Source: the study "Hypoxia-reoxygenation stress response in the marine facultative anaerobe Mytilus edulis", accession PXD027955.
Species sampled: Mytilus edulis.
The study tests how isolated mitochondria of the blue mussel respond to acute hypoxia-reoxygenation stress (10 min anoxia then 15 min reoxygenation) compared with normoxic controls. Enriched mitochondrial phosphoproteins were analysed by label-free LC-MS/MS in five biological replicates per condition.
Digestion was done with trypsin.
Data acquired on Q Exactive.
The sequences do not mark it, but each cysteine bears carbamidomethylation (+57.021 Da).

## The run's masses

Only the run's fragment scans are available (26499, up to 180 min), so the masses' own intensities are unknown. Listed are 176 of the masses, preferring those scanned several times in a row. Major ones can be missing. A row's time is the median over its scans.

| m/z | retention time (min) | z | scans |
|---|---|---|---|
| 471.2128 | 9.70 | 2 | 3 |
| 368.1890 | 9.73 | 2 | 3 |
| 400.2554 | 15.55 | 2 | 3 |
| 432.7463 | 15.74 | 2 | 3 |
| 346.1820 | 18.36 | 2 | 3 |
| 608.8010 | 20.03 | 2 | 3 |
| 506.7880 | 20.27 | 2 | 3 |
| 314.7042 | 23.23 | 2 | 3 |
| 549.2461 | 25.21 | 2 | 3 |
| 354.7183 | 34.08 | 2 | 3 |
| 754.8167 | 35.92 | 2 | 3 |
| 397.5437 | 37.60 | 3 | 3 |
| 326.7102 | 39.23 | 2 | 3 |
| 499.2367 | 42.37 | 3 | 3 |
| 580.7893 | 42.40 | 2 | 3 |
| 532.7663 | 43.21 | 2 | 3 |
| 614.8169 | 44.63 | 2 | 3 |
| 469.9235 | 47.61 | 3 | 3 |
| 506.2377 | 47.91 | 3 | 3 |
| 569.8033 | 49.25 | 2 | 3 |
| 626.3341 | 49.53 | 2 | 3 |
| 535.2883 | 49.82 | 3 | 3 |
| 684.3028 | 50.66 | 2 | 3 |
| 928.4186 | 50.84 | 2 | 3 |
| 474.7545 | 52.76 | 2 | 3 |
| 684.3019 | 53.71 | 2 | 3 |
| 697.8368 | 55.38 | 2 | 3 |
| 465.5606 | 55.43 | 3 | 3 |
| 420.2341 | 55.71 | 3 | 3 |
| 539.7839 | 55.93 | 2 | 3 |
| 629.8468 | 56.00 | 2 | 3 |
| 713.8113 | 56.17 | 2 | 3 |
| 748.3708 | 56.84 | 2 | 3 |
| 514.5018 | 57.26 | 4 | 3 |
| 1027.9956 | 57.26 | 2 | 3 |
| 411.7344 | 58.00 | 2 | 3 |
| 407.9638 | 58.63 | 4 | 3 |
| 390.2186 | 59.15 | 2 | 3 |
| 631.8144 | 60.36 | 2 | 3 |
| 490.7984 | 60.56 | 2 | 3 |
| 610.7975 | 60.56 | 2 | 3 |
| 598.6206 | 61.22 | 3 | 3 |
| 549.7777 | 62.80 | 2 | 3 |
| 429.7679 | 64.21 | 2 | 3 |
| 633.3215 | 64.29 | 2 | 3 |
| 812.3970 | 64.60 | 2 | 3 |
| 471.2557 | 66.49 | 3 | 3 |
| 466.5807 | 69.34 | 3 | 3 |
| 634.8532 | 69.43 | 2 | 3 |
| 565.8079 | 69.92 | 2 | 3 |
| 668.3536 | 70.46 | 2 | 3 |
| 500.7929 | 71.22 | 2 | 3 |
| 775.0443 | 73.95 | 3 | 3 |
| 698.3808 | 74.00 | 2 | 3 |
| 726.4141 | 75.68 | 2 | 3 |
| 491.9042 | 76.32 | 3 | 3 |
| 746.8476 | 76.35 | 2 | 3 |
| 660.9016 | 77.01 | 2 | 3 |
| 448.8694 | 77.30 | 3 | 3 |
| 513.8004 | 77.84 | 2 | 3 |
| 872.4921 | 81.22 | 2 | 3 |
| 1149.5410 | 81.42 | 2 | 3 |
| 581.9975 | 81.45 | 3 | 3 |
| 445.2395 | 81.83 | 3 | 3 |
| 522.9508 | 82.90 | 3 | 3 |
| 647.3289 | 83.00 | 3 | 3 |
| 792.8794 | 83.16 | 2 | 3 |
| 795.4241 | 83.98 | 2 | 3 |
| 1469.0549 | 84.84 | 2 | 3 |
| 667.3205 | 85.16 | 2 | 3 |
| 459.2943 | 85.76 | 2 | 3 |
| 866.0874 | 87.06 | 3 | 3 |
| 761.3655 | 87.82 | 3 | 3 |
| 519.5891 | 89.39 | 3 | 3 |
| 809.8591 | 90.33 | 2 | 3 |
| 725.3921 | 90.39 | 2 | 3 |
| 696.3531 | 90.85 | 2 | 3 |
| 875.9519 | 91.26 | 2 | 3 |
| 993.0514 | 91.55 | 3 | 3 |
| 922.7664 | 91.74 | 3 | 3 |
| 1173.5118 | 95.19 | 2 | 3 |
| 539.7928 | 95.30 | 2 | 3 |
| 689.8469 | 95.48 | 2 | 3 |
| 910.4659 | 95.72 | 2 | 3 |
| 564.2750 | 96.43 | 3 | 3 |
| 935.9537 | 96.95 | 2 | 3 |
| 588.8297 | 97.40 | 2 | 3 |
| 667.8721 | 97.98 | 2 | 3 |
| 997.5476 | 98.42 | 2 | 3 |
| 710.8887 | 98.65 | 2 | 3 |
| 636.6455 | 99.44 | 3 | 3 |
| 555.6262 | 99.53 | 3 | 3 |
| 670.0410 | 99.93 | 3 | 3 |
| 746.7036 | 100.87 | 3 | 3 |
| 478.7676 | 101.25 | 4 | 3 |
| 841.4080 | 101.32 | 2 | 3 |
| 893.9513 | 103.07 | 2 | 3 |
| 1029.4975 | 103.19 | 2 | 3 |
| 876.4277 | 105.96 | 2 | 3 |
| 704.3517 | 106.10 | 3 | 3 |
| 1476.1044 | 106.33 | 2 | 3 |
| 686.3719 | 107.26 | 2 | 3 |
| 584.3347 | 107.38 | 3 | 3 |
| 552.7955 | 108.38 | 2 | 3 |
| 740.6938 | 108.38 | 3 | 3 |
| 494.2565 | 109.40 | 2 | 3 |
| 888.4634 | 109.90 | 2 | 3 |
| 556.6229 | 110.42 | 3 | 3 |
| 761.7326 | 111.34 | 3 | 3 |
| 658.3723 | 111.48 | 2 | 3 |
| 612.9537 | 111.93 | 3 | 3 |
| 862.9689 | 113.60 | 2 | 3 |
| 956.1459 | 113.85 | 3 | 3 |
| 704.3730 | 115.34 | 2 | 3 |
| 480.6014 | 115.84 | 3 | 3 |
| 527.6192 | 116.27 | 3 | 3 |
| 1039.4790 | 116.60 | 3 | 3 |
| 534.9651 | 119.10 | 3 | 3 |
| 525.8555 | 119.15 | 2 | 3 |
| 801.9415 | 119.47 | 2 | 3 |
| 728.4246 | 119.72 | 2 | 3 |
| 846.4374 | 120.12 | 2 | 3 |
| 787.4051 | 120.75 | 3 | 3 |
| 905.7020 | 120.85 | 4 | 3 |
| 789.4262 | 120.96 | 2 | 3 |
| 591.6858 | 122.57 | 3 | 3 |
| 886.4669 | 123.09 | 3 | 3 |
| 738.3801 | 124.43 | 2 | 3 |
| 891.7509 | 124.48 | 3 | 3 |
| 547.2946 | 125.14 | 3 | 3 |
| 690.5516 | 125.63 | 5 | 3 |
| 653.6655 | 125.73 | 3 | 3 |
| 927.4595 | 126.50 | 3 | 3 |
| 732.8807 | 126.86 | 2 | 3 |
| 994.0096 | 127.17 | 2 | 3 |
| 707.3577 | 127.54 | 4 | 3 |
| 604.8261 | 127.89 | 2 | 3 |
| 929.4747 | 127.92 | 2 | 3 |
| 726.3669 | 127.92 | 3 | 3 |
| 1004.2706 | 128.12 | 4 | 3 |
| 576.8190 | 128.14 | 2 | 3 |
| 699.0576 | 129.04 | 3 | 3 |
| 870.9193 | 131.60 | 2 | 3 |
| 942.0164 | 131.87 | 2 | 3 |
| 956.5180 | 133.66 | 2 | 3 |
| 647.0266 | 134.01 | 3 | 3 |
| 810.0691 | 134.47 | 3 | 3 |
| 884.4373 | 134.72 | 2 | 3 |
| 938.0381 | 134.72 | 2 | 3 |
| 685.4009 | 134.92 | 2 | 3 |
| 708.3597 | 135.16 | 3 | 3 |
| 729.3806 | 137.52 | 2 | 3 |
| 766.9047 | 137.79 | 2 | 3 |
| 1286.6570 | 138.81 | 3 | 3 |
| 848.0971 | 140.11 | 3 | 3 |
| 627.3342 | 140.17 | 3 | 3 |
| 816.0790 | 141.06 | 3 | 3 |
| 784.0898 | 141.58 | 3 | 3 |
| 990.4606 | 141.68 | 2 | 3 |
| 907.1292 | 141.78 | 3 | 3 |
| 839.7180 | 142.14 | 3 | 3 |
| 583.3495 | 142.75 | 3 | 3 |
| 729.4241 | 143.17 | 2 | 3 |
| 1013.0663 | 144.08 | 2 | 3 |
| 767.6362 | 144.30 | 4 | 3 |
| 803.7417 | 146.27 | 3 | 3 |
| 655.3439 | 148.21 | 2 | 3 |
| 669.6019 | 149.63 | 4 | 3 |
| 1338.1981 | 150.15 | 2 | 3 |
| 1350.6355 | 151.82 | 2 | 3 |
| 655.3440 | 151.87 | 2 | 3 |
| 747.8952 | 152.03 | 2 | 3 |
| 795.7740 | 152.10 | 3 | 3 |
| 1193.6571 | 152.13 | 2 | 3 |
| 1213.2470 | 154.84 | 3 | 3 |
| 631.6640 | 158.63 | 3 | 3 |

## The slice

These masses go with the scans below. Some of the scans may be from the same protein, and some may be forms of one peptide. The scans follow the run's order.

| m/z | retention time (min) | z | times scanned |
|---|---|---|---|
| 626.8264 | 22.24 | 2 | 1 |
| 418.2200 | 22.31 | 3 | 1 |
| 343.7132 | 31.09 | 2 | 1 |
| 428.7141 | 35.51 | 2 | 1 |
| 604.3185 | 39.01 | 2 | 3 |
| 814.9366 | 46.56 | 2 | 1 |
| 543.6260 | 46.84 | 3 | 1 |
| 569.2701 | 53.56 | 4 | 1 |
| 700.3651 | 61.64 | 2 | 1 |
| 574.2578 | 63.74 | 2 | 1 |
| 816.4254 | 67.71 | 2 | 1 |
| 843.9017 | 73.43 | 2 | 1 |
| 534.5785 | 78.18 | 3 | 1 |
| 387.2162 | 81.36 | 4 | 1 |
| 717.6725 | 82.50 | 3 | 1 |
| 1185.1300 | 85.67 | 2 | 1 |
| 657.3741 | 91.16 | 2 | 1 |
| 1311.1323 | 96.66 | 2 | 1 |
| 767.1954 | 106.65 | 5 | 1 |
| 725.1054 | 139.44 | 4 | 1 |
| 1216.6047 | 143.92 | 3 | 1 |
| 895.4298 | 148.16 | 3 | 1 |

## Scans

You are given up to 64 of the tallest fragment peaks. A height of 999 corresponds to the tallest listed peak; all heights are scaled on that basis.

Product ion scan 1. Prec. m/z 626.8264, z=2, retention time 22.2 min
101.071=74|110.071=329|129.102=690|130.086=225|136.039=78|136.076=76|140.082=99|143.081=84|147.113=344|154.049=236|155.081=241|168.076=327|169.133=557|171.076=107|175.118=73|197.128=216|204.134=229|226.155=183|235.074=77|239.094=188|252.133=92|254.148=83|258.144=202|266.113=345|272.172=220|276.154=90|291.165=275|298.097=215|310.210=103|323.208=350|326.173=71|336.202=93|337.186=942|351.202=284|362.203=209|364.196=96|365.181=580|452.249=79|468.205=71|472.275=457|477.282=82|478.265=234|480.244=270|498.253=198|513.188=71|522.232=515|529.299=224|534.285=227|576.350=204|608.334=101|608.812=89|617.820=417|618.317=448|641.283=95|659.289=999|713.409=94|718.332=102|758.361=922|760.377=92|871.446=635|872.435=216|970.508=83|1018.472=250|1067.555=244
Annotation:
m/z 101.071: a1
m/z 110.071: H immonium
m/z 129.102: y1-H2O
m/z 130.086: y1-NH3
m/z 147.113: y1
m/z 155.081: int(GP)
m/z 168.076: b2-H2O
m/z 169.133: int(PV-CO)
m/z 197.128: int(PV)
m/z 204.134: y2
m/z 254.148: int(GPV)
m/z 266.113: b3-NH3
m/z 291.165: y3
m/z 298.097: int(HC)
m/z 310.210: int(PVL)
m/z 362.203: y4
m/z 364.196: b4-H2O
m/z 365.181: b4-NH3
m/z 468.205: int(VHCA)
m/z 477.282: b5-H2O
m/z 478.265: b5-NH3
m/z 522.232: y5
m/z 534.285: y10^2+
m/z 576.350: b6-H2O
m/z 617.820: precursor-H2O^2+
m/z 618.317: precursor-NH3^2+
m/z 641.283: y6-H2O
m/z 659.289: y6
m/z 713.409: b7-H2O
m/z 758.361: y7
m/z 871.446: y8
m/z 970.508: y9
m/z 1067.555: y10
First choice: QGPVLVHCASGK (99%)

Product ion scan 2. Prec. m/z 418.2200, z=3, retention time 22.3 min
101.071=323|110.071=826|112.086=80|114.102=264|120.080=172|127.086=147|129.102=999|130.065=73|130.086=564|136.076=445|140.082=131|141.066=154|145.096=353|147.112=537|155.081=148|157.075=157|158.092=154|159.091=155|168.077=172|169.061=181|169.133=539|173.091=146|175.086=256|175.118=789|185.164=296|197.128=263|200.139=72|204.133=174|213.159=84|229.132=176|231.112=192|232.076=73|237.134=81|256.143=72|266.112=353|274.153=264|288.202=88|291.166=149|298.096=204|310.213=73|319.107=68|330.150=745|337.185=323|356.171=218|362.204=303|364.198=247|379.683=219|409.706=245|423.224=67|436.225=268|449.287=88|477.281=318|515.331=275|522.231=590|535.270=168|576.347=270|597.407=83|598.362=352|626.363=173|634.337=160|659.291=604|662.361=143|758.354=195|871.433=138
The same neutral mass as scan 1, in a different charge state and at about the same time. The peaks in common include scan 1's y1, y2, y3, y4, y5, y6 and y7.
Annotation:
m/z 101.071: a1
m/z 110.071: H immonium
m/z 127.086: int(GP-CO)
m/z 129.102: y1-H2O
m/z 130.086: y1-NH3
m/z 147.112: y1
m/z 155.081: int(GP)
m/z 158.092: a2
m/z 168.077: b2-H2O
m/z 169.061: b2-NH3
m/z 169.133: int(PV-CO)
m/z 173.091: y4-NH3^2+
m/z 185.164: int(VL-CO)
m/z 197.128: int(PV)
m/z 204.133: y2
m/z 213.159: int(VL)
m/z 232.076: int(CA)
m/z 237.134: int(VH)
m/z 266.112: b3-NH3
m/z 291.166: y3
m/z 298.096: int(HC)
m/z 310.213: int(PVL)
m/z 319.107: int(CAS)
m/z 330.150: y6^2+
m/z 362.204: y4
m/z 364.198: b4-H2O
m/z 379.683: y7^2+
m/z 436.225: y8^2+
m/z 449.287: int(VLVH)
m/z 477.281: b5-H2O
m/z 522.231: y5
m/z 576.347: b6-H2O
m/z 659.291: y6
m/z 758.354: y7
First choice: QGPVLVHCASGK (99%)

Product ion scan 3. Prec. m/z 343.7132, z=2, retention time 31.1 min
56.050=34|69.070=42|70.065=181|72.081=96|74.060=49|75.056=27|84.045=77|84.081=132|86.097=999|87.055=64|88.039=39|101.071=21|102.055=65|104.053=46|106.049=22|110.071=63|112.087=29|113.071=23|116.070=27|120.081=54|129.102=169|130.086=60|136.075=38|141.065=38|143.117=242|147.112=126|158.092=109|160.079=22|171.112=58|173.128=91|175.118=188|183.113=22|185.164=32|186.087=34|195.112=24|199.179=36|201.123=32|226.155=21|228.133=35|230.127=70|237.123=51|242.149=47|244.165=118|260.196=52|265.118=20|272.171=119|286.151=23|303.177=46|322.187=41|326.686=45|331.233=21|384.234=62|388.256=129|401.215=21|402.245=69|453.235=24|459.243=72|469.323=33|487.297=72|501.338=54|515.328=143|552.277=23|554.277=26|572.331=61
Annotation:
m/z 84.081: K-NH3 immonium
m/z 86.097: L/I immonium
m/z 87.055: a1
m/z 129.102: y1-H2O
m/z 130.086: y1-NH3
m/z 147.112: y1
m/z 158.092: a2
m/z 186.087: b2
m/z 242.149: int(ALG)
m/z 260.196: y2
m/z 331.233: y3
m/z 388.256: y4
m/z 501.338: y5
First choice: NALGALK (75%)

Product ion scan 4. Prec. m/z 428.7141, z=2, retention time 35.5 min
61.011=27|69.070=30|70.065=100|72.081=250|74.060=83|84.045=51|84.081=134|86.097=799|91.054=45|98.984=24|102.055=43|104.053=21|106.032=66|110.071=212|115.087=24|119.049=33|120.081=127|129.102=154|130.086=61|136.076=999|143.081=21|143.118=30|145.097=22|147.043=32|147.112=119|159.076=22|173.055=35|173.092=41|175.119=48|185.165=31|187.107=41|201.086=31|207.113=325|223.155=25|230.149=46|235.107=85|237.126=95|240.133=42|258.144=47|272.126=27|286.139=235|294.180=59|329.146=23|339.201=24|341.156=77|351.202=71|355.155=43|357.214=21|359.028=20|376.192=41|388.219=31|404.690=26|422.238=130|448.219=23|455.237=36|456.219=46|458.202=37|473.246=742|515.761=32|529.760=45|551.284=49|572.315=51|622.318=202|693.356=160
Annotation:
m/z 84.045: E-H2O immonium
m/z 84.081: K-NH3 immonium
m/z 102.055: E immonium
m/z 120.081: F immonium
m/z 129.102: y1-H2O
m/z 130.086: y1-NH3
m/z 136.076: Y immonium
m/z 147.112: y1
m/z 207.113: a2
m/z 235.107: b2
m/z 272.126: int(AAE)
m/z 294.180: y2
m/z 329.146: int(AEAG)
m/z 351.202: y3
m/z 422.238: y4
m/z 551.284: y5
m/z 622.318: y6
m/z 693.356: y7
First choice: YAAEAGFK (99%)

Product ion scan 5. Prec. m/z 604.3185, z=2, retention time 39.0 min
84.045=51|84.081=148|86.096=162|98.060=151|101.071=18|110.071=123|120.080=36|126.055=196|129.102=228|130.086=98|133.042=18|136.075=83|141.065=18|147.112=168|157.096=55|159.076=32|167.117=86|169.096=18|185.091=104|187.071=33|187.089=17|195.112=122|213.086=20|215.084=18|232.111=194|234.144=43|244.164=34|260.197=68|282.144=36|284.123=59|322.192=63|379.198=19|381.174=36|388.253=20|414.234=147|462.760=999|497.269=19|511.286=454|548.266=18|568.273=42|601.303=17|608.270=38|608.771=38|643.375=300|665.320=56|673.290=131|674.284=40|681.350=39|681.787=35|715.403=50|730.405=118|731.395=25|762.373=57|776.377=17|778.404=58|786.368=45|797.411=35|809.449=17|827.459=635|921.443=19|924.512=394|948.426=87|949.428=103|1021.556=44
Annotation:
m/z 84.045: Q-NH3 immonium
m/z 84.081: K-NH3 immonium
m/z 86.096: L/I immonium
m/z 101.071: Q immonium
m/z 129.102: y1-H2O
m/z 130.086: y1-NH3
m/z 147.112: y1
m/z 157.096: int(PS-CO)
m/z 159.076: a2
m/z 167.117: int(PP-CO)
m/z 185.091: int(PS)
m/z 187.071: b2
m/z 195.112: int(PP)
m/z 213.086: int(DP)
m/z 260.197: y2
m/z 282.144: int(PPS)
m/z 284.123: b3
m/z 322.192: y6^2+
m/z 379.198: int(PPPS)
m/z 381.174: b4
m/z 388.253: y3
m/z 414.234: y8^2+
m/z 462.760: y9^2+
m/z 497.269: int(PSAQL)
m/z 511.286: y10^2+
m/z 568.273: int(PSPSAQ)
m/z 643.375: y6
m/z 730.405: y7
m/z 809.449: y8-H2O
m/z 827.459: y8
m/z 924.512: y9
m/z 1021.556: y10
First choice: ADPPPSPSAQLK (99%)

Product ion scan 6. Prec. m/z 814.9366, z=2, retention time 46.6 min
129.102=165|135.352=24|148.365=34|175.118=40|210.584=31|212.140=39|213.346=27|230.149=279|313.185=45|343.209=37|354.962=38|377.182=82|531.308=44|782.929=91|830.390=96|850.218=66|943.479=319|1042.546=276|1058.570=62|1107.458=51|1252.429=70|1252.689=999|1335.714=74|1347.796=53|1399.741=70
Annotation:
m/z 175.118: y1
m/z 212.140: b2-H2O
m/z 230.149: b2
m/z 313.185: b3-CH4SO
m/z 343.209: y3
m/z 377.182: b3
m/z 830.390: y7
m/z 943.479: y8
m/z 1042.546: y9
m/z 1252.689: y11
m/z 1335.714: y12-CH4SO
m/z 1399.741: y12
First choice: TKM[+15.9949]PLVITEEQAPR (99%)

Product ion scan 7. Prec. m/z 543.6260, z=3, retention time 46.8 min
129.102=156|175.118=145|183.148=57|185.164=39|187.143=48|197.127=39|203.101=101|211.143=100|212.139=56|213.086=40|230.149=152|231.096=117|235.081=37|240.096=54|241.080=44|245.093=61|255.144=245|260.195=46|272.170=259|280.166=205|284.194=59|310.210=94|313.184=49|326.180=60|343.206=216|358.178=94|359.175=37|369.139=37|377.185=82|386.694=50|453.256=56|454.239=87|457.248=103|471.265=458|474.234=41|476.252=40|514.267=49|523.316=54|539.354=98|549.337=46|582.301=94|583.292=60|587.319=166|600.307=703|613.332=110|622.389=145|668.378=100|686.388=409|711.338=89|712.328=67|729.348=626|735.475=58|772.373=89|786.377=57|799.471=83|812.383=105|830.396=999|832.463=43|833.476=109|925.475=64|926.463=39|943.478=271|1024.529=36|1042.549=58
Same neutral mass as scan 6, in a different charge state and at about the same time. The peaks in common include that scan's b2, b3, y1, y3, y7, y8 and y9.
Annotation:
m/z 175.118: y1
m/z 183.148: int(PL-CO)
m/z 203.101: int(TE-CO)
m/z 211.143: int(PL)
m/z 212.139: b2-H2O
m/z 213.086: int(TE-H2O)
m/z 230.149: b2
m/z 231.096: int(TE)
m/z 245.093: int(M[+15.9949]P)
m/z 255.144: y2-NH3
m/z 272.170: y2
m/z 310.210: int(PLV)
m/z 313.184: b3-CH4SO
m/z 326.180: y3-NH3
m/z 343.206: y3
m/z 358.178: int(M[+15.9949]PL)
m/z 359.175: b3-H2O
m/z 377.185: b3
m/z 453.256: y4-H2O
m/z 454.239: y4-NH3
m/z 457.248: int(M[+15.9949]PLV)
m/z 471.265: y4
m/z 474.234: b4
m/z 582.301: y5-H2O
m/z 587.319: b5
m/z 600.307: y5
m/z 622.389: b6-CH4SO
m/z 668.378: b6-H2O
m/z 686.388: b6
m/z 711.338: y6-H2O
m/z 712.328: y6-NH3
m/z 729.348: y6
m/z 735.475: b7-CH4SO
m/z 799.471: b7
m/z 812.383: y7-H2O
m/z 830.396: y7
m/z 925.475: y8-H2O
m/z 943.478: y8
m/z 1024.529: y9-H2O
m/z 1042.549: y9
First choice: TKM[+15.9949]PLVITEEQAPR (99%)

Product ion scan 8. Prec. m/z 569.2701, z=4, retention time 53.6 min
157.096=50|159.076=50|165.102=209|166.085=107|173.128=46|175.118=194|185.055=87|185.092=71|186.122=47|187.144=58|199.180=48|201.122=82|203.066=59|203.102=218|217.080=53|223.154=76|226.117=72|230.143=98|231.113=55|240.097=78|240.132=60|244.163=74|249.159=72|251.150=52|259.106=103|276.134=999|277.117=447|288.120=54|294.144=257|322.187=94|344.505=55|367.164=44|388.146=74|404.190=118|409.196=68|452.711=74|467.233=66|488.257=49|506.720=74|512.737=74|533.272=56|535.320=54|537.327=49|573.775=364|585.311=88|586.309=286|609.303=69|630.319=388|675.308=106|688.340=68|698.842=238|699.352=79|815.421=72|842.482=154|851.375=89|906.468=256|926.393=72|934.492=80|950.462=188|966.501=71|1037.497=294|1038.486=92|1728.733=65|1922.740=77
Annotation: -
First choice: no reliable match

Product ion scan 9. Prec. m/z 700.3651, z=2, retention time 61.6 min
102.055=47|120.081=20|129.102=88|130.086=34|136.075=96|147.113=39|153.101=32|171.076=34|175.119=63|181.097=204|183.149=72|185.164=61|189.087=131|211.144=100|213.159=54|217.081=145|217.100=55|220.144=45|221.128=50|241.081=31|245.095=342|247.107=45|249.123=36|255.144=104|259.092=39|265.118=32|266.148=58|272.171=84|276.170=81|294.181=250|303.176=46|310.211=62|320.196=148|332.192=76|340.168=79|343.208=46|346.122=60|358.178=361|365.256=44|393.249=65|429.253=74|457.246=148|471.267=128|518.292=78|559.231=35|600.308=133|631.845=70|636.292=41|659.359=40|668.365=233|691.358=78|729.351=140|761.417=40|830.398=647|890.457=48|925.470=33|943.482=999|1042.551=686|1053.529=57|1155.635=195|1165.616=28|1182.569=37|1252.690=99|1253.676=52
Compared with scan 7, the neutral mass is about 229.14 Da lighter. Shared peaks include that scan's y2, y3, y4, y5, y6, y7, y8 and y9. Moved by the same mass: scan 7's b4 to 245.095 (b2 here), b5 to 358.178 (b3 here), b6 to 457.246 (b4 here).
Annotation:
m/z 102.055: E immonium
m/z 175.119: y1
m/z 181.097: b2-CH4SO
m/z 183.149: int(PL-CO)
m/z 185.164: int(LV-CO)
m/z 211.144: int(PL)
m/z 213.159: int(LV)
m/z 217.100: a2
m/z 241.081: int(EE-H2O)
m/z 245.095: b2
m/z 255.144: y2-NH3
m/z 259.092: int(EE)
m/z 272.171: y2
m/z 294.181: b3-CH4SO
m/z 310.211: int(PLV)
m/z 340.168: b3-H2O
m/z 343.208: y3
m/z 358.178: b3
m/z 393.249: b4-CH4SO
m/z 429.253: a4
m/z 457.246: b4
m/z 471.267: y4
m/z 600.308: y5
m/z 668.365: precursor-CH4SO^2+
m/z 691.358: precursor-H2O^2+
m/z 729.351: y6
m/z 830.398: y7
m/z 925.470: y8-H2O
m/z 943.482: y8
m/z 1042.551: y9
m/z 1155.635: y10
m/z 1252.690: y11
First choice: M[+15.9949]PLVITEEQAPR (99%)

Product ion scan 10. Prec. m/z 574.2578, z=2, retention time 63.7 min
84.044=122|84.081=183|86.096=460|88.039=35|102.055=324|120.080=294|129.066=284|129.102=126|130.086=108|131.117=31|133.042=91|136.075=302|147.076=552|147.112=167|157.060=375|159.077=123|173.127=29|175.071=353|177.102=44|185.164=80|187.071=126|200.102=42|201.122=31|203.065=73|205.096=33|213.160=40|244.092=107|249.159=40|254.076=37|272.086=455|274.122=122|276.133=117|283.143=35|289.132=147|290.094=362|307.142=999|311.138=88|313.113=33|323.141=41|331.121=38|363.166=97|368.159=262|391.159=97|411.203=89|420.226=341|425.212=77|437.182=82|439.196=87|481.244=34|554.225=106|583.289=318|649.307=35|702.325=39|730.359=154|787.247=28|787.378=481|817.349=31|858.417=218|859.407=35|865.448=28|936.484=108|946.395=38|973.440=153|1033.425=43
Annotation:
m/z 84.081: K-NH3 immonium
m/z 86.096: L/I immonium
m/z 88.039: D immonium
m/z 120.080: F immonium
m/z 129.066: int(AG)
m/z 129.102: y1-H2O
m/z 130.086: y1-NH3
m/z 133.042: C(cam) immonium
m/z 136.075: Y immonium
m/z 147.076: a2
m/z 147.112: y1
m/z 157.060: b2-H2O
m/z 159.077: int(DA-CO)
m/z 175.071: b2
m/z 177.102: int(GF-CO)
m/z 187.071: int(DA)
m/z 203.065: int(SD)
m/z 205.096: int(GF)
m/z 244.092: int(DAG)
m/z 272.086: b3-H2O
m/z 274.122: int(IC)
m/z 276.133: int(AGF)
m/z 283.143: int(FY-CO)
m/z 289.132: y2-H2O
m/z 290.094: b3
m/z 307.142: y2
m/z 311.138: int(FY)
m/z 331.121: int(SDAG)
m/z 368.159: int(GFY)
m/z 391.159: int(DAGF)
m/z 420.226: y3
m/z 437.182: int(YIC)
m/z 439.196: int(AGFY)
m/z 481.244: int(GFYI)
m/z 583.289: y4
m/z 730.359: y5
m/z 787.378: y6
m/z 858.417: y7
m/z 973.440: y8
First choice: SSDAGFYICK (99%)

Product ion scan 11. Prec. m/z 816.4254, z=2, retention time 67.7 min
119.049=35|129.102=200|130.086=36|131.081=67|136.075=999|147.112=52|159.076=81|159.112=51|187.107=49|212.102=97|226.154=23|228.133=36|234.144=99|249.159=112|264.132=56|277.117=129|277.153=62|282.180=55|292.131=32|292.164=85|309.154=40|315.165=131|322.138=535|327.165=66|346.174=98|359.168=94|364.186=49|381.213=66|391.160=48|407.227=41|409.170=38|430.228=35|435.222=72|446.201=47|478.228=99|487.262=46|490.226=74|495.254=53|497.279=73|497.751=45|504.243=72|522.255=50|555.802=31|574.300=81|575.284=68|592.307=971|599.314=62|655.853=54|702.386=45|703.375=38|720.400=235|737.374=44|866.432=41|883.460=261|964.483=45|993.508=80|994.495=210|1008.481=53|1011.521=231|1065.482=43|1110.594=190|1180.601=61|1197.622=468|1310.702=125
Annotation:
m/z 129.102: y1-H2O
m/z 130.086: y1-NH3
m/z 131.081: a2
m/z 136.075: Y immonium
m/z 147.112: y1
m/z 159.076: b2
m/z 159.112: int(SV-CO)
m/z 187.107: int(SV)
m/z 212.102: int(PN)
m/z 226.154: int(KP)
m/z 228.133: int(VQ)
m/z 234.144: y2
m/z 249.159: int(YL-CO)
m/z 277.153: int(YL)
m/z 292.164: int(YK)
m/z 315.165: int(SVQ)
m/z 322.138: b3
m/z 359.168: int(PNF)
m/z 364.186: y3-NH3
m/z 381.213: y3
m/z 407.227: a4
m/z 435.222: b4
m/z 446.201: int(PNFS)
m/z 478.228: y4-NH3
m/z 487.262: int(KPNF)
m/z 495.254: y4
m/z 497.751: y8-NH3^2+
m/z 504.243: b5-H2O
m/z 522.255: b5
m/z 555.802: y9^2+
m/z 574.300: y5-H2O
m/z 575.284: y5-NH3
m/z 592.307: y5
m/z 599.314: y10^2+
m/z 655.853: y11^2+
m/z 702.386: y6-H2O
m/z 703.375: y6-NH3
m/z 720.400: y6
m/z 866.432: y7-NH3
m/z 883.460: y7
m/z 993.508: y8-H2O
m/z 994.495: y8-NH3
m/z 1011.521: y8
m/z 1110.594: y9
m/z 1180.601: y10-NH3
m/z 1197.622: y10
m/z 1310.702: y11
First choice: SAYLSVQYKPNFSK (99%)

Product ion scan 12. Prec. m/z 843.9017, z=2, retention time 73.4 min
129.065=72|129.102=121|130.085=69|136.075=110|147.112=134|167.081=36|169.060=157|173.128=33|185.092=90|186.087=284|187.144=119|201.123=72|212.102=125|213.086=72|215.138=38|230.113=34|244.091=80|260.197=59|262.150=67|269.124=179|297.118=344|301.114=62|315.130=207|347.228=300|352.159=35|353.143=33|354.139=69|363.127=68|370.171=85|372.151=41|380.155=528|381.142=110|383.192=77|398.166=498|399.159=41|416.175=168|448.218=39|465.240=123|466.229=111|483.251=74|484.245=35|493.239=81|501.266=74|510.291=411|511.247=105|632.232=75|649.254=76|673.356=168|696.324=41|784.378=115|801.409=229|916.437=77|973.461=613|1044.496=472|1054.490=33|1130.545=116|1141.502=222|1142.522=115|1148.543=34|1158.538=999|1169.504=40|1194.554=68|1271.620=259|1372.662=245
Annotation:
m/z 129.065: int(AG)
m/z 129.102: y1-H2O
m/z 130.085: y1-NH3
m/z 136.075: Y immonium
m/z 147.112: y1
m/z 169.060: b2-H2O
m/z 173.128: int(SL-CO)
m/z 186.087: int(GQ)
m/z 187.144: int(TI-CO)
m/z 201.123: int(SL)
m/z 212.102: int(QT-H2O)
m/z 215.138: int(TI)
m/z 230.113: int(QT)
m/z 244.091: int(DQ)
m/z 260.197: y2
m/z 297.118: b3-H2O
m/z 301.114: int(GDQ)
m/z 315.130: b3
m/z 347.228: y3
m/z 372.151: int(AGDQ)
m/z 398.166: b4-H2O
m/z 416.175: b4
m/z 510.291: y4
m/z 511.247: b5-H2O
m/z 673.356: y5
m/z 696.324: b7-H2O
m/z 784.378: y6-NH3
m/z 801.409: y6
m/z 916.437: y7
m/z 973.461: y8
m/z 1044.496: y9
m/z 1141.502: y10-NH3
m/z 1158.538: y10
m/z 1271.620: y11
m/z 1372.662: y12
First choice: EGQTINAGDQYYSLK (99%)

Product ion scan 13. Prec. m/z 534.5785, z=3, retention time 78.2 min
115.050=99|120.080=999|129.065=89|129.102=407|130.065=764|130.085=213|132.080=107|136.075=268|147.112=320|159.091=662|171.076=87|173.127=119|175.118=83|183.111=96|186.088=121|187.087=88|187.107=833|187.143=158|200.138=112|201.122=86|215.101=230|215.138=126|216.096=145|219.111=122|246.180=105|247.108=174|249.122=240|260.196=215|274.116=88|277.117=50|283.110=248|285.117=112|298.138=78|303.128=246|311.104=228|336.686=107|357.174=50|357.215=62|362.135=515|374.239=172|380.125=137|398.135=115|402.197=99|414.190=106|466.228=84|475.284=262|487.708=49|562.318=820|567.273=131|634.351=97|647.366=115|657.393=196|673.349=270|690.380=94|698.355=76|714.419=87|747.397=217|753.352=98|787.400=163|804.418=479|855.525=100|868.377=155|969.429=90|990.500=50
Annotation:
m/z 115.050: int(GG)
m/z 129.102: y1-H2O
m/z 130.085: y1-NH3
m/z 136.075: Y immonium
m/z 147.112: y1
m/z 159.091: W immonium
m/z 186.088: int(GQ)
m/z 187.107: a2
m/z 215.101: b2
m/z 216.096: int(QS)
m/z 247.108: int(VM[+15.9949])
m/z 260.196: y2
m/z 274.116: int(SW)
m/z 283.110: int(M[+15.9949]Y-CO)
m/z 285.117: int(STN-H2O)
m/z 298.138: b3-CH4SO
m/z 303.128: int(STN)
m/z 311.104: int(M[+15.9949]Y)
m/z 336.686: y6-H2O^2+
m/z 357.215: y3-NH3
m/z 362.135: b3
m/z 374.239: y3
m/z 380.125: int(M[+15.9949]YS-H2O)
m/z 398.135: int(M[+15.9949]YS)
m/z 475.284: y4
m/z 562.318: y5
m/z 673.349: y6-NH3
m/z 690.380: y6
m/z 747.397: y7
m/z 787.400: y8-NH3
m/z 804.418: y8
m/z 990.500: y9
First choice: DVM[+15.9949]YSWGGQSTNIK (99%)

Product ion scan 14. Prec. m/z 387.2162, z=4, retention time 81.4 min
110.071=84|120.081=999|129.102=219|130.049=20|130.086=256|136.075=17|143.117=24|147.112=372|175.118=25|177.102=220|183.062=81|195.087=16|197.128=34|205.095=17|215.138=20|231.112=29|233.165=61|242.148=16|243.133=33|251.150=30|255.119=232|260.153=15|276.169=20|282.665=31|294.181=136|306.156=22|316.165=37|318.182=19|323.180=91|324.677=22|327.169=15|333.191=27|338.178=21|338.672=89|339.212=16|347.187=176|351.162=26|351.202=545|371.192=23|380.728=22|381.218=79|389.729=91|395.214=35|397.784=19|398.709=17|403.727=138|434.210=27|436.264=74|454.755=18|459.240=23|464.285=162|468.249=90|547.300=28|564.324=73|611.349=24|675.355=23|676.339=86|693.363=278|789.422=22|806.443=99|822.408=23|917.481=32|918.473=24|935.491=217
Annotation:
m/z 110.071: H immonium
m/z 120.081: F immonium
m/z 129.102: y1-H2O
m/z 130.086: y1-NH3
m/z 147.112: y1
m/z 177.102: int(GF-CO)
m/z 195.087: int(GH)
m/z 205.095: int(GF)
m/z 215.138: int(EL-CO)
m/z 242.148: int(LQ)
m/z 243.133: int(EL)
m/z 251.150: int(HL)
m/z 276.169: y2-H2O
m/z 282.665: b5^2+
m/z 294.181: y2
m/z 306.156: b3-NH3
m/z 318.182: int(FIG)
m/z 323.180: b3
m/z 333.191: y3-H2O
m/z 338.178: b6-H2O^2+
m/z 338.672: b6-NH3^2+
m/z 347.187: b6^2+
m/z 351.202: y3
m/z 371.192: int(LQE)
m/z 395.214: b7-NH3^2+
m/z 403.727: b7^2+
m/z 436.264: b4
m/z 459.240: b8-H2O^2+
m/z 464.285: y4
m/z 468.249: b8^2+
m/z 547.300: b5-NH3
m/z 564.324: b5
m/z 611.349: y5
m/z 675.355: b6-H2O
m/z 676.339: b6-NH3
m/z 693.363: b6
m/z 789.422: b7-NH3
m/z 806.443: b7
m/z 917.481: b8-H2O
m/z 918.473: b8-NH3
m/z 935.491: b8
First choice: KGHLQELEFIGFK (99%)

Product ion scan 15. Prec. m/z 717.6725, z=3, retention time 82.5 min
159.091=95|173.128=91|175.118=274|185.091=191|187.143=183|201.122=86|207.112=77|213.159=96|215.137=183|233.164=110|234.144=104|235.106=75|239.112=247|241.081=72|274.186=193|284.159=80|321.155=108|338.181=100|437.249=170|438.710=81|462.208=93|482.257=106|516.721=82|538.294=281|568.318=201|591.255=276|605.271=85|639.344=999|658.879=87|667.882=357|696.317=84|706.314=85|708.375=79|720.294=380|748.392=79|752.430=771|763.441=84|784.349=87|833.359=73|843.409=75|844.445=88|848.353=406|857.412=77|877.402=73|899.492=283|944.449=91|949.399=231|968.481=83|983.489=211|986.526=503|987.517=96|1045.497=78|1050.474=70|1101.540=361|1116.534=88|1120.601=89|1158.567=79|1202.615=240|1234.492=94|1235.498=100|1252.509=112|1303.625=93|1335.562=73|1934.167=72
Annotation:
m/z 173.128: int(TV-CO)
m/z 175.118: y1
m/z 187.143: int(LT-CO)
m/z 201.122: int(TV)
m/z 207.112: int(SF-CO)
m/z 215.137: int(LT)
m/z 235.106: int(SF)
m/z 321.155: y2-NH3
m/z 338.181: y2
m/z 437.249: y3
m/z 462.208: b4
m/z 516.721: b9-H2O^2+
m/z 538.294: y4
m/z 591.255: b5
m/z 639.344: y5
m/z 720.294: b6
m/z 752.430: y6
m/z 784.349: b7-CH4SO
m/z 848.353: b7
m/z 899.492: y7
m/z 949.399: b8
m/z 986.526: y8
m/z 1101.540: y9
m/z 1234.492: b11-H2O
m/z 1235.498: b11-H2O 13C
m/z 1252.509: b11
First choice: RGTM[+15.9949]EEQTTDSFLTTVYR (99%)

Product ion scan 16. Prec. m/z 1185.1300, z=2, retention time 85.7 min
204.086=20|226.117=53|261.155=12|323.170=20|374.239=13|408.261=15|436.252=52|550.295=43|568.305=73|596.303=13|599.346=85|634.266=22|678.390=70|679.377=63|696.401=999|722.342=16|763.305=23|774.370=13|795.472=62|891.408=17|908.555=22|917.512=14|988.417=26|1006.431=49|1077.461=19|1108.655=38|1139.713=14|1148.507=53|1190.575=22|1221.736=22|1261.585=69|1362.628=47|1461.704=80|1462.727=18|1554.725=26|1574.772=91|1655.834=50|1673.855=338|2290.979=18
Annotation:
m/z 226.117: int(PQ)
m/z 261.155: y2
m/z 323.170: int(PPQ)
m/z 374.239: y3
m/z 436.252: int(PPQI)
m/z 550.295: int(PPQIN)
m/z 599.346: y5
m/z 634.266: b6
m/z 679.377: y6-NH3
m/z 696.401: y6
m/z 722.342: b14-H2O^2+
m/z 763.305: b7
m/z 795.472: y7
m/z 891.408: b8
m/z 908.555: y8
m/z 917.512: y17-NH3^2+
m/z 988.417: b9-H2O
m/z 1006.431: b9
m/z 1077.461: b10
m/z 1108.655: y10
m/z 1148.507: b11
m/z 1221.736: y11
m/z 1261.585: b12
m/z 1362.628: b13
m/z 1461.704: b14
m/z 1574.772: b15
m/z 1655.834: b16-H2O
m/z 1673.855: b16
First choice: STDKSDEKDAALTVLVPPQINK (99%)

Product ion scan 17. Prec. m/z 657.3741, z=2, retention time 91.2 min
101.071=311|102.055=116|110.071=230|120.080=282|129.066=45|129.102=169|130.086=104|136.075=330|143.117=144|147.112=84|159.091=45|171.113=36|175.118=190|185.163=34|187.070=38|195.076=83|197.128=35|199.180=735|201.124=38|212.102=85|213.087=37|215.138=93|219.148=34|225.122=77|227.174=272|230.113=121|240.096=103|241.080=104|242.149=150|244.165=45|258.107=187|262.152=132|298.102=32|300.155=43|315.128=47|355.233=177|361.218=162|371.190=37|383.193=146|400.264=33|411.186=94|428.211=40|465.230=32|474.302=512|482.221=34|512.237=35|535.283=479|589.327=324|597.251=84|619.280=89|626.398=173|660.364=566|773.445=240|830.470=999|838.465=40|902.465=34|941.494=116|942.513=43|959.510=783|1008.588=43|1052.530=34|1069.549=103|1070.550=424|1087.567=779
Annotation:
m/z 101.071: Q immonium
m/z 102.055: E immonium
m/z 143.117: int(GL-CO)
m/z 171.113: int(GL)
m/z 175.118: y1
m/z 187.070: int(EG)
m/z 199.180: a2
m/z 227.174: b2
m/z 230.113: int(QE-CO)
m/z 240.096: int(QE-H2O)
m/z 242.149: int(IQ)
m/z 258.107: int(QE)
m/z 262.152: y2
m/z 300.155: int(EGL)
m/z 315.128: int(QEG)
m/z 355.233: b3
m/z 361.218: y3
m/z 371.190: int(IQE)
m/z 428.211: int(IQEG)
m/z 474.302: y4
m/z 535.283: y10-H2O^2+
m/z 589.327: y5
m/z 660.364: y6
m/z 773.445: y7
m/z 830.470: y8
m/z 941.494: y9-H2O
m/z 959.510: y9
m/z 1069.549: y10-H2O
m/z 1070.550: y10-NH3
m/z 1087.567: y10
First choice: IIQEGLADIVSR (99%)

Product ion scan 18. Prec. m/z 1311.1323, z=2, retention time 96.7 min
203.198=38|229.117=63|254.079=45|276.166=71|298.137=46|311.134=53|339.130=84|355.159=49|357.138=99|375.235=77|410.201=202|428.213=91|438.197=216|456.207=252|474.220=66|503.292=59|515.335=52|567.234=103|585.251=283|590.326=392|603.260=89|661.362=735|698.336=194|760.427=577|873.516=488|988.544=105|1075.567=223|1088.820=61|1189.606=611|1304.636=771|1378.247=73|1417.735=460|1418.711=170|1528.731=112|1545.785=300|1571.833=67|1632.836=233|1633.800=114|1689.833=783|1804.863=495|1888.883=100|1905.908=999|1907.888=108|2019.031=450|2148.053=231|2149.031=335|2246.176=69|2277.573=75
Annotation:
m/z 229.117: int(VE)
m/z 276.166: y2
m/z 357.138: b4-H2O
m/z 375.235: y3
m/z 456.207: b5-H2O
m/z 474.220: b5
m/z 503.292: y4
m/z 585.251: b6-H2O
m/z 590.326: y5
m/z 603.260: b6
m/z 661.362: y6
m/z 698.336: b7-H2O
m/z 760.427: y7
m/z 873.516: y8
m/z 988.544: y9
m/z 1075.567: y10
m/z 1189.606: y11
m/z 1304.636: y12
m/z 1417.735: y13
m/z 1528.731: y14-NH3
m/z 1545.785: y14
m/z 1632.836: y15
m/z 1689.833: y16
m/z 1804.863: y17
m/z 1888.883: y18-NH3
m/z 1905.908: y18
m/z 2019.031: y19
m/z 2148.053: y20
First choice: EGTSVEITDGSQIDNSDIVASQVTR (99%)

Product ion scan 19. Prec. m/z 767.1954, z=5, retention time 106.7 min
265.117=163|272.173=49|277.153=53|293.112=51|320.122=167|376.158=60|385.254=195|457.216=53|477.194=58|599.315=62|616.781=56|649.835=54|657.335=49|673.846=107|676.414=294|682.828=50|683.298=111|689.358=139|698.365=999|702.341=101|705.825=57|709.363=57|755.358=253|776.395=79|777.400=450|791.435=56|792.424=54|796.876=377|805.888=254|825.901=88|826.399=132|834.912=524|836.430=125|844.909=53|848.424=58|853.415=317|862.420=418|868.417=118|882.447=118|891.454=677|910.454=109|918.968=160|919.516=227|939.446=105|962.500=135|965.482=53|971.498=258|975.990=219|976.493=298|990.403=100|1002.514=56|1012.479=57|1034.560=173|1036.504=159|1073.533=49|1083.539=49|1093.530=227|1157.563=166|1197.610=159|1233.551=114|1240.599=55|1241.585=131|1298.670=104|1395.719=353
Annotation:
m/z 265.117: int(TY)
m/z 385.254: y3
m/z 477.194: int(PTYD)
m/z 599.315: y9^2+
m/z 649.835: y10^2+
m/z 676.414: y5
m/z 683.298: b6
m/z 689.358: y11-H2O^2+
m/z 698.365: y11^2+
m/z 705.825: b13^2+
m/z 755.358: b14^2+
m/z 777.400: y13^2+
m/z 791.435: y6
m/z 796.876: b15-H2O^2+
m/z 805.888: b15^2+
m/z 825.901: y14-H2O^2+
m/z 826.399: y14-NH3^2+
m/z 834.912: y14^2+
m/z 853.415: b16-H2O^2+
m/z 862.420: b16^2+
m/z 868.417: b8
m/z 882.447: y15-H2O^2+
m/z 891.454: y15^2+
m/z 910.454: b17-NH3^2+
m/z 918.968: b17^2+
m/z 975.990: b18^2+
m/z 976.493: b18^2+ 13C
m/z 1034.560: y8
m/z 1197.610: y9
m/z 1298.670: y10
m/z 1395.719: y11
First choice: LDTTHN[+0.9840]GKPSQETVTLLNVLDGTPTYDKDYKPLR picked at isotope +1 (90%)

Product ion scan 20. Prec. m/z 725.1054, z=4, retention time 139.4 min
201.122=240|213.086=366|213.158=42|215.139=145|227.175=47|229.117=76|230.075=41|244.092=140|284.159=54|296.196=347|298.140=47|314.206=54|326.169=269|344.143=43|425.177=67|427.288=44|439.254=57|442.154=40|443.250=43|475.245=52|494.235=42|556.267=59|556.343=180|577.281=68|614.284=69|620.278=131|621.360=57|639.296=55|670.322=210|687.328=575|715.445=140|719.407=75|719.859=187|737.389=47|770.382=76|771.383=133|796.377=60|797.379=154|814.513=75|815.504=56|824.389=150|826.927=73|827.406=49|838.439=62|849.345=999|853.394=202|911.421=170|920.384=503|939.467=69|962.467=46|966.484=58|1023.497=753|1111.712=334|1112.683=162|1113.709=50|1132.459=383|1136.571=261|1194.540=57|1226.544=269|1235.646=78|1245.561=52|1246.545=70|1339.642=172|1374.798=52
Annotation:
m/z 201.122: int(TV)
m/z 213.086: int(PD)
m/z 213.158: int(VI)
m/z 215.139: int(LT)
m/z 227.175: int(LL)
m/z 229.117: int(DL)
m/z 230.075: int(ND)
m/z 244.092: int(NE)
m/z 296.196: int(LTV-H2O)
m/z 314.206: int(LTV)
m/z 326.169: int(PDL)
m/z 425.177: b7^2+
m/z 427.288: int(LLTV)
m/z 439.254: int(PDLL)
m/z 442.154: int(PDDN)
m/z 443.250: int(DLLT)
m/z 475.245: y4
m/z 556.267: y10^2+
m/z 620.278: b5
m/z 670.322: y12^2+
m/z 687.328: y6
m/z 719.859: y13^2+
m/z 770.382: y14^2+
m/z 824.389: y7
m/z 826.927: y15^2+
m/z 827.406: b15-H2O^2+
m/z 849.345: b7
m/z 911.421: y8
m/z 920.384: b8
m/z 1132.459: b10
m/z 1226.544: y11
m/z 1245.561: b11
m/z 1339.642: y12
First choice: GRYNENDAPDLLTVIDSLSHPDDNVK (99%)

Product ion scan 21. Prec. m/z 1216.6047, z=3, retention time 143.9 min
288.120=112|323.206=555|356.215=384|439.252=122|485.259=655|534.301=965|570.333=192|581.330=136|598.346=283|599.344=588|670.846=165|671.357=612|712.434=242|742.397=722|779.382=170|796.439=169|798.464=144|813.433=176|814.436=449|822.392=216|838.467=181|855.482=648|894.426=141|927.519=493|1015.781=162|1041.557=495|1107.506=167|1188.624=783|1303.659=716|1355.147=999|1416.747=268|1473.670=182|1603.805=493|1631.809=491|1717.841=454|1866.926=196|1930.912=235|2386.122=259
Annotation:
m/z 288.120: int(TGE)
m/z 323.206: int(PPK)
m/z 439.252: int(EPIV)
m/z 534.301: y4
m/z 671.357: y5
m/z 742.397: y6
m/z 838.467: y7-NH3
m/z 855.482: y7
m/z 1041.557: y8
m/z 1107.506: b20-NH3^2+
m/z 1188.624: y9
m/z 1303.659: y10
m/z 1416.747: y11
m/z 1717.841: b16
m/z 2386.122: y19
First choice: VTGEPIVENPPKPETEPDDWLDFWLAHPVYR picked at isotope +1 (85%)

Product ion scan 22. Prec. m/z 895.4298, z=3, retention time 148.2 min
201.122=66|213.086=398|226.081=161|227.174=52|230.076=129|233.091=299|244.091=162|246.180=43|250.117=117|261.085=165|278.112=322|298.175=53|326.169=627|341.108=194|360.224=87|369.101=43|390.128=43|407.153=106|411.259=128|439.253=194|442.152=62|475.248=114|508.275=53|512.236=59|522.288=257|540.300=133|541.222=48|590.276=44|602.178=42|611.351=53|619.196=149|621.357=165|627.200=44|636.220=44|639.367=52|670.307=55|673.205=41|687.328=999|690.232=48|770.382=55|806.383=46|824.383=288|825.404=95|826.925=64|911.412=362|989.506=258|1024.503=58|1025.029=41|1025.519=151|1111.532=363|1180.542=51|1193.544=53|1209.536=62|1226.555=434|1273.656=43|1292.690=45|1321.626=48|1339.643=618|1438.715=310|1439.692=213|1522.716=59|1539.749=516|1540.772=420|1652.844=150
Compared with scan 20, this peptide measures about 213.12 Da lighter. Recurring here: scan 20's y4, y6, y7, y8, y11, y12, y14^2+ and y15^2+. Shifted by that mass: that scan's b5 to 407.153 (b3 here), b7 to 636.220 (b5 here).
Annotation:
m/z 201.122: int(TV)
m/z 213.086: int(PD)
m/z 226.081: int(NE-H2O)
m/z 227.174: int(LL)
m/z 230.076: int(ND)
m/z 244.091: int(NE)
m/z 246.180: y2
m/z 250.117: a2
m/z 261.085: b2-NH3
m/z 278.112: b2
m/z 326.169: int(PDL)
m/z 360.224: y3
m/z 390.128: b3-NH3
m/z 407.153: b3
m/z 439.253: int(PDLL)
m/z 442.152: int(PDDN)
m/z 475.248: y4
m/z 540.300: int(PDLLT)
m/z 541.222: int(PDDNV)
m/z 590.276: y5
m/z 619.196: b5-NH3
m/z 636.220: b5
m/z 639.367: int(PDLLTV)
m/z 670.307: y6-NH3
m/z 687.328: y6
m/z 690.232: b6-NH3
m/z 770.382: y14^2+
m/z 806.383: y7-H2O
m/z 824.383: y7
m/z 826.925: y15^2+
m/z 911.412: y8
m/z 989.506: y18^2+
m/z 1024.503: y9
m/z 1025.029: y19^2+
m/z 1111.532: y10
m/z 1209.536: y11-NH3
m/z 1226.555: y11
m/z 1321.626: y12-H2O
m/z 1339.643: y12
m/z 1438.715: y13
m/z 1522.716: y14-NH3
m/z 1539.749: y14
m/z 1652.844: y15
First choice: YNENDAPDLLTVIDSLSHPDDNVK (99%)

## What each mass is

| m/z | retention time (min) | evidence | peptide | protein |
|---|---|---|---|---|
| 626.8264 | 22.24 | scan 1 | QGPVLVHCASGK | Uncharacterized protein (A0A8S3TU63) |
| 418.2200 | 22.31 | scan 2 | QGPVLVHCASGK | Uncharacterized protein (A0A8S3TU63) |
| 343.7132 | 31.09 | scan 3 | NALGALK (uncertain) | CTNND2 (A0A8S3VNP9), if the peptide is right |
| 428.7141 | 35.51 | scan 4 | YAAEAGFK | Uncharacterized protein (A0A8S3TU63) |
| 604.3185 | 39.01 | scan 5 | ADPPPSPSAQLK | NCAM (A0A8S3QLI7) |
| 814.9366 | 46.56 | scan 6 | TKM[+15.9949]PLVITEEQAPR | NCAM (A0A8S3QLI7) |
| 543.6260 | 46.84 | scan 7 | TKM[+15.9949]PLVITEEQAPR | NCAM (A0A8S3QLI7) |
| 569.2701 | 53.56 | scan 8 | no label | - |
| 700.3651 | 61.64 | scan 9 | M[+15.9949]PLVITEEQAPR | NCAM (A0A8S3QLI7) |
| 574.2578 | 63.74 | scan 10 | SSDAGFYICK | NCAM (A0A8S3QLI7) |
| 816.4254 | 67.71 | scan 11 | SAYLSVQYKPNFSK | NCAM (A0A8S3QLI7) |
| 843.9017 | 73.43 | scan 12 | EGQTINAGDQYYSLK | NCAM (A0A8S3QLI7) |
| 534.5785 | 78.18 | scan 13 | DVM[+15.9949]YSWGGQSTNIK | NCAM (A0A8S3QLI7) |
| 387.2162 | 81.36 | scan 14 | KGHLQELEFIGFK | Uncharacterized protein (A0A8S3TU63) |
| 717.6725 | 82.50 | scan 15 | RGTM[+15.9949]EEQTTDSFLTTVYR | CTNND2 (A0A8S3VNP9) |
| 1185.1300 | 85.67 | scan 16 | STDKSDEKDAALTVLVPPQINK | NCAM (A0A8S3QLI7) |
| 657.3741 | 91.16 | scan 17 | IIQEGLADIVSR | CTNND2 (A0A8S3VNP9) |
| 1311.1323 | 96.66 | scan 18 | EGTSVEITDGSQIDNSDIVASQVTR | NCAM (A0A8S3QLI7) |
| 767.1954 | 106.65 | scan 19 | LDTTHN[+0.9840]GKPSQETVTLLNVLDGTPTYDKDYKPLR picked at isotope +1 | Uncharacterized protein (A0A8S3TU63) |
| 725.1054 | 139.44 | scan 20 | GRYNENDAPDLLTVIDSLSHPDDNVK | a variant or close relative of CTNND2 (A0A8S3VNP9) |
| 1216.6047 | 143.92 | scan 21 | VTGEPIVENPPKPETEPDDWLDFWLAHPVYR picked at isotope +1 | Uncharacterized protein (A0A8S3TU63) |
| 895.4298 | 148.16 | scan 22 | YNENDAPDLLTVIDSLSHPDDNVK | CTNND2 (A0A8S3VNP9) |

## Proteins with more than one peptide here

- Scans 1, 2, 4, 14, 19 and 21: 5 peptides of Uncharacterized protein (MEDL_47423, A0A8S3TU63). These scans cover residues 77-84, 211-241, 251-263, 270-303 and 390-401 of its 459 residues.
- Scans 5, 6, 7, 9, 10, 11, 12, 13, 16 and 18: 9 peptides of NCAM (MEDL_9544, A0A8S3QLI7). These scans cover residues 109-122, 279-300, 331-355, 372-381, 392-405, 409-422, 439-453 and 501-512 of its 566 residues.
- Scans 15, 17, 20 and 22: 4 peptides of CTNND2 (MEDL_69376, A0A8S3VNP9) or of its close relatives. Scan 3 may belong here too.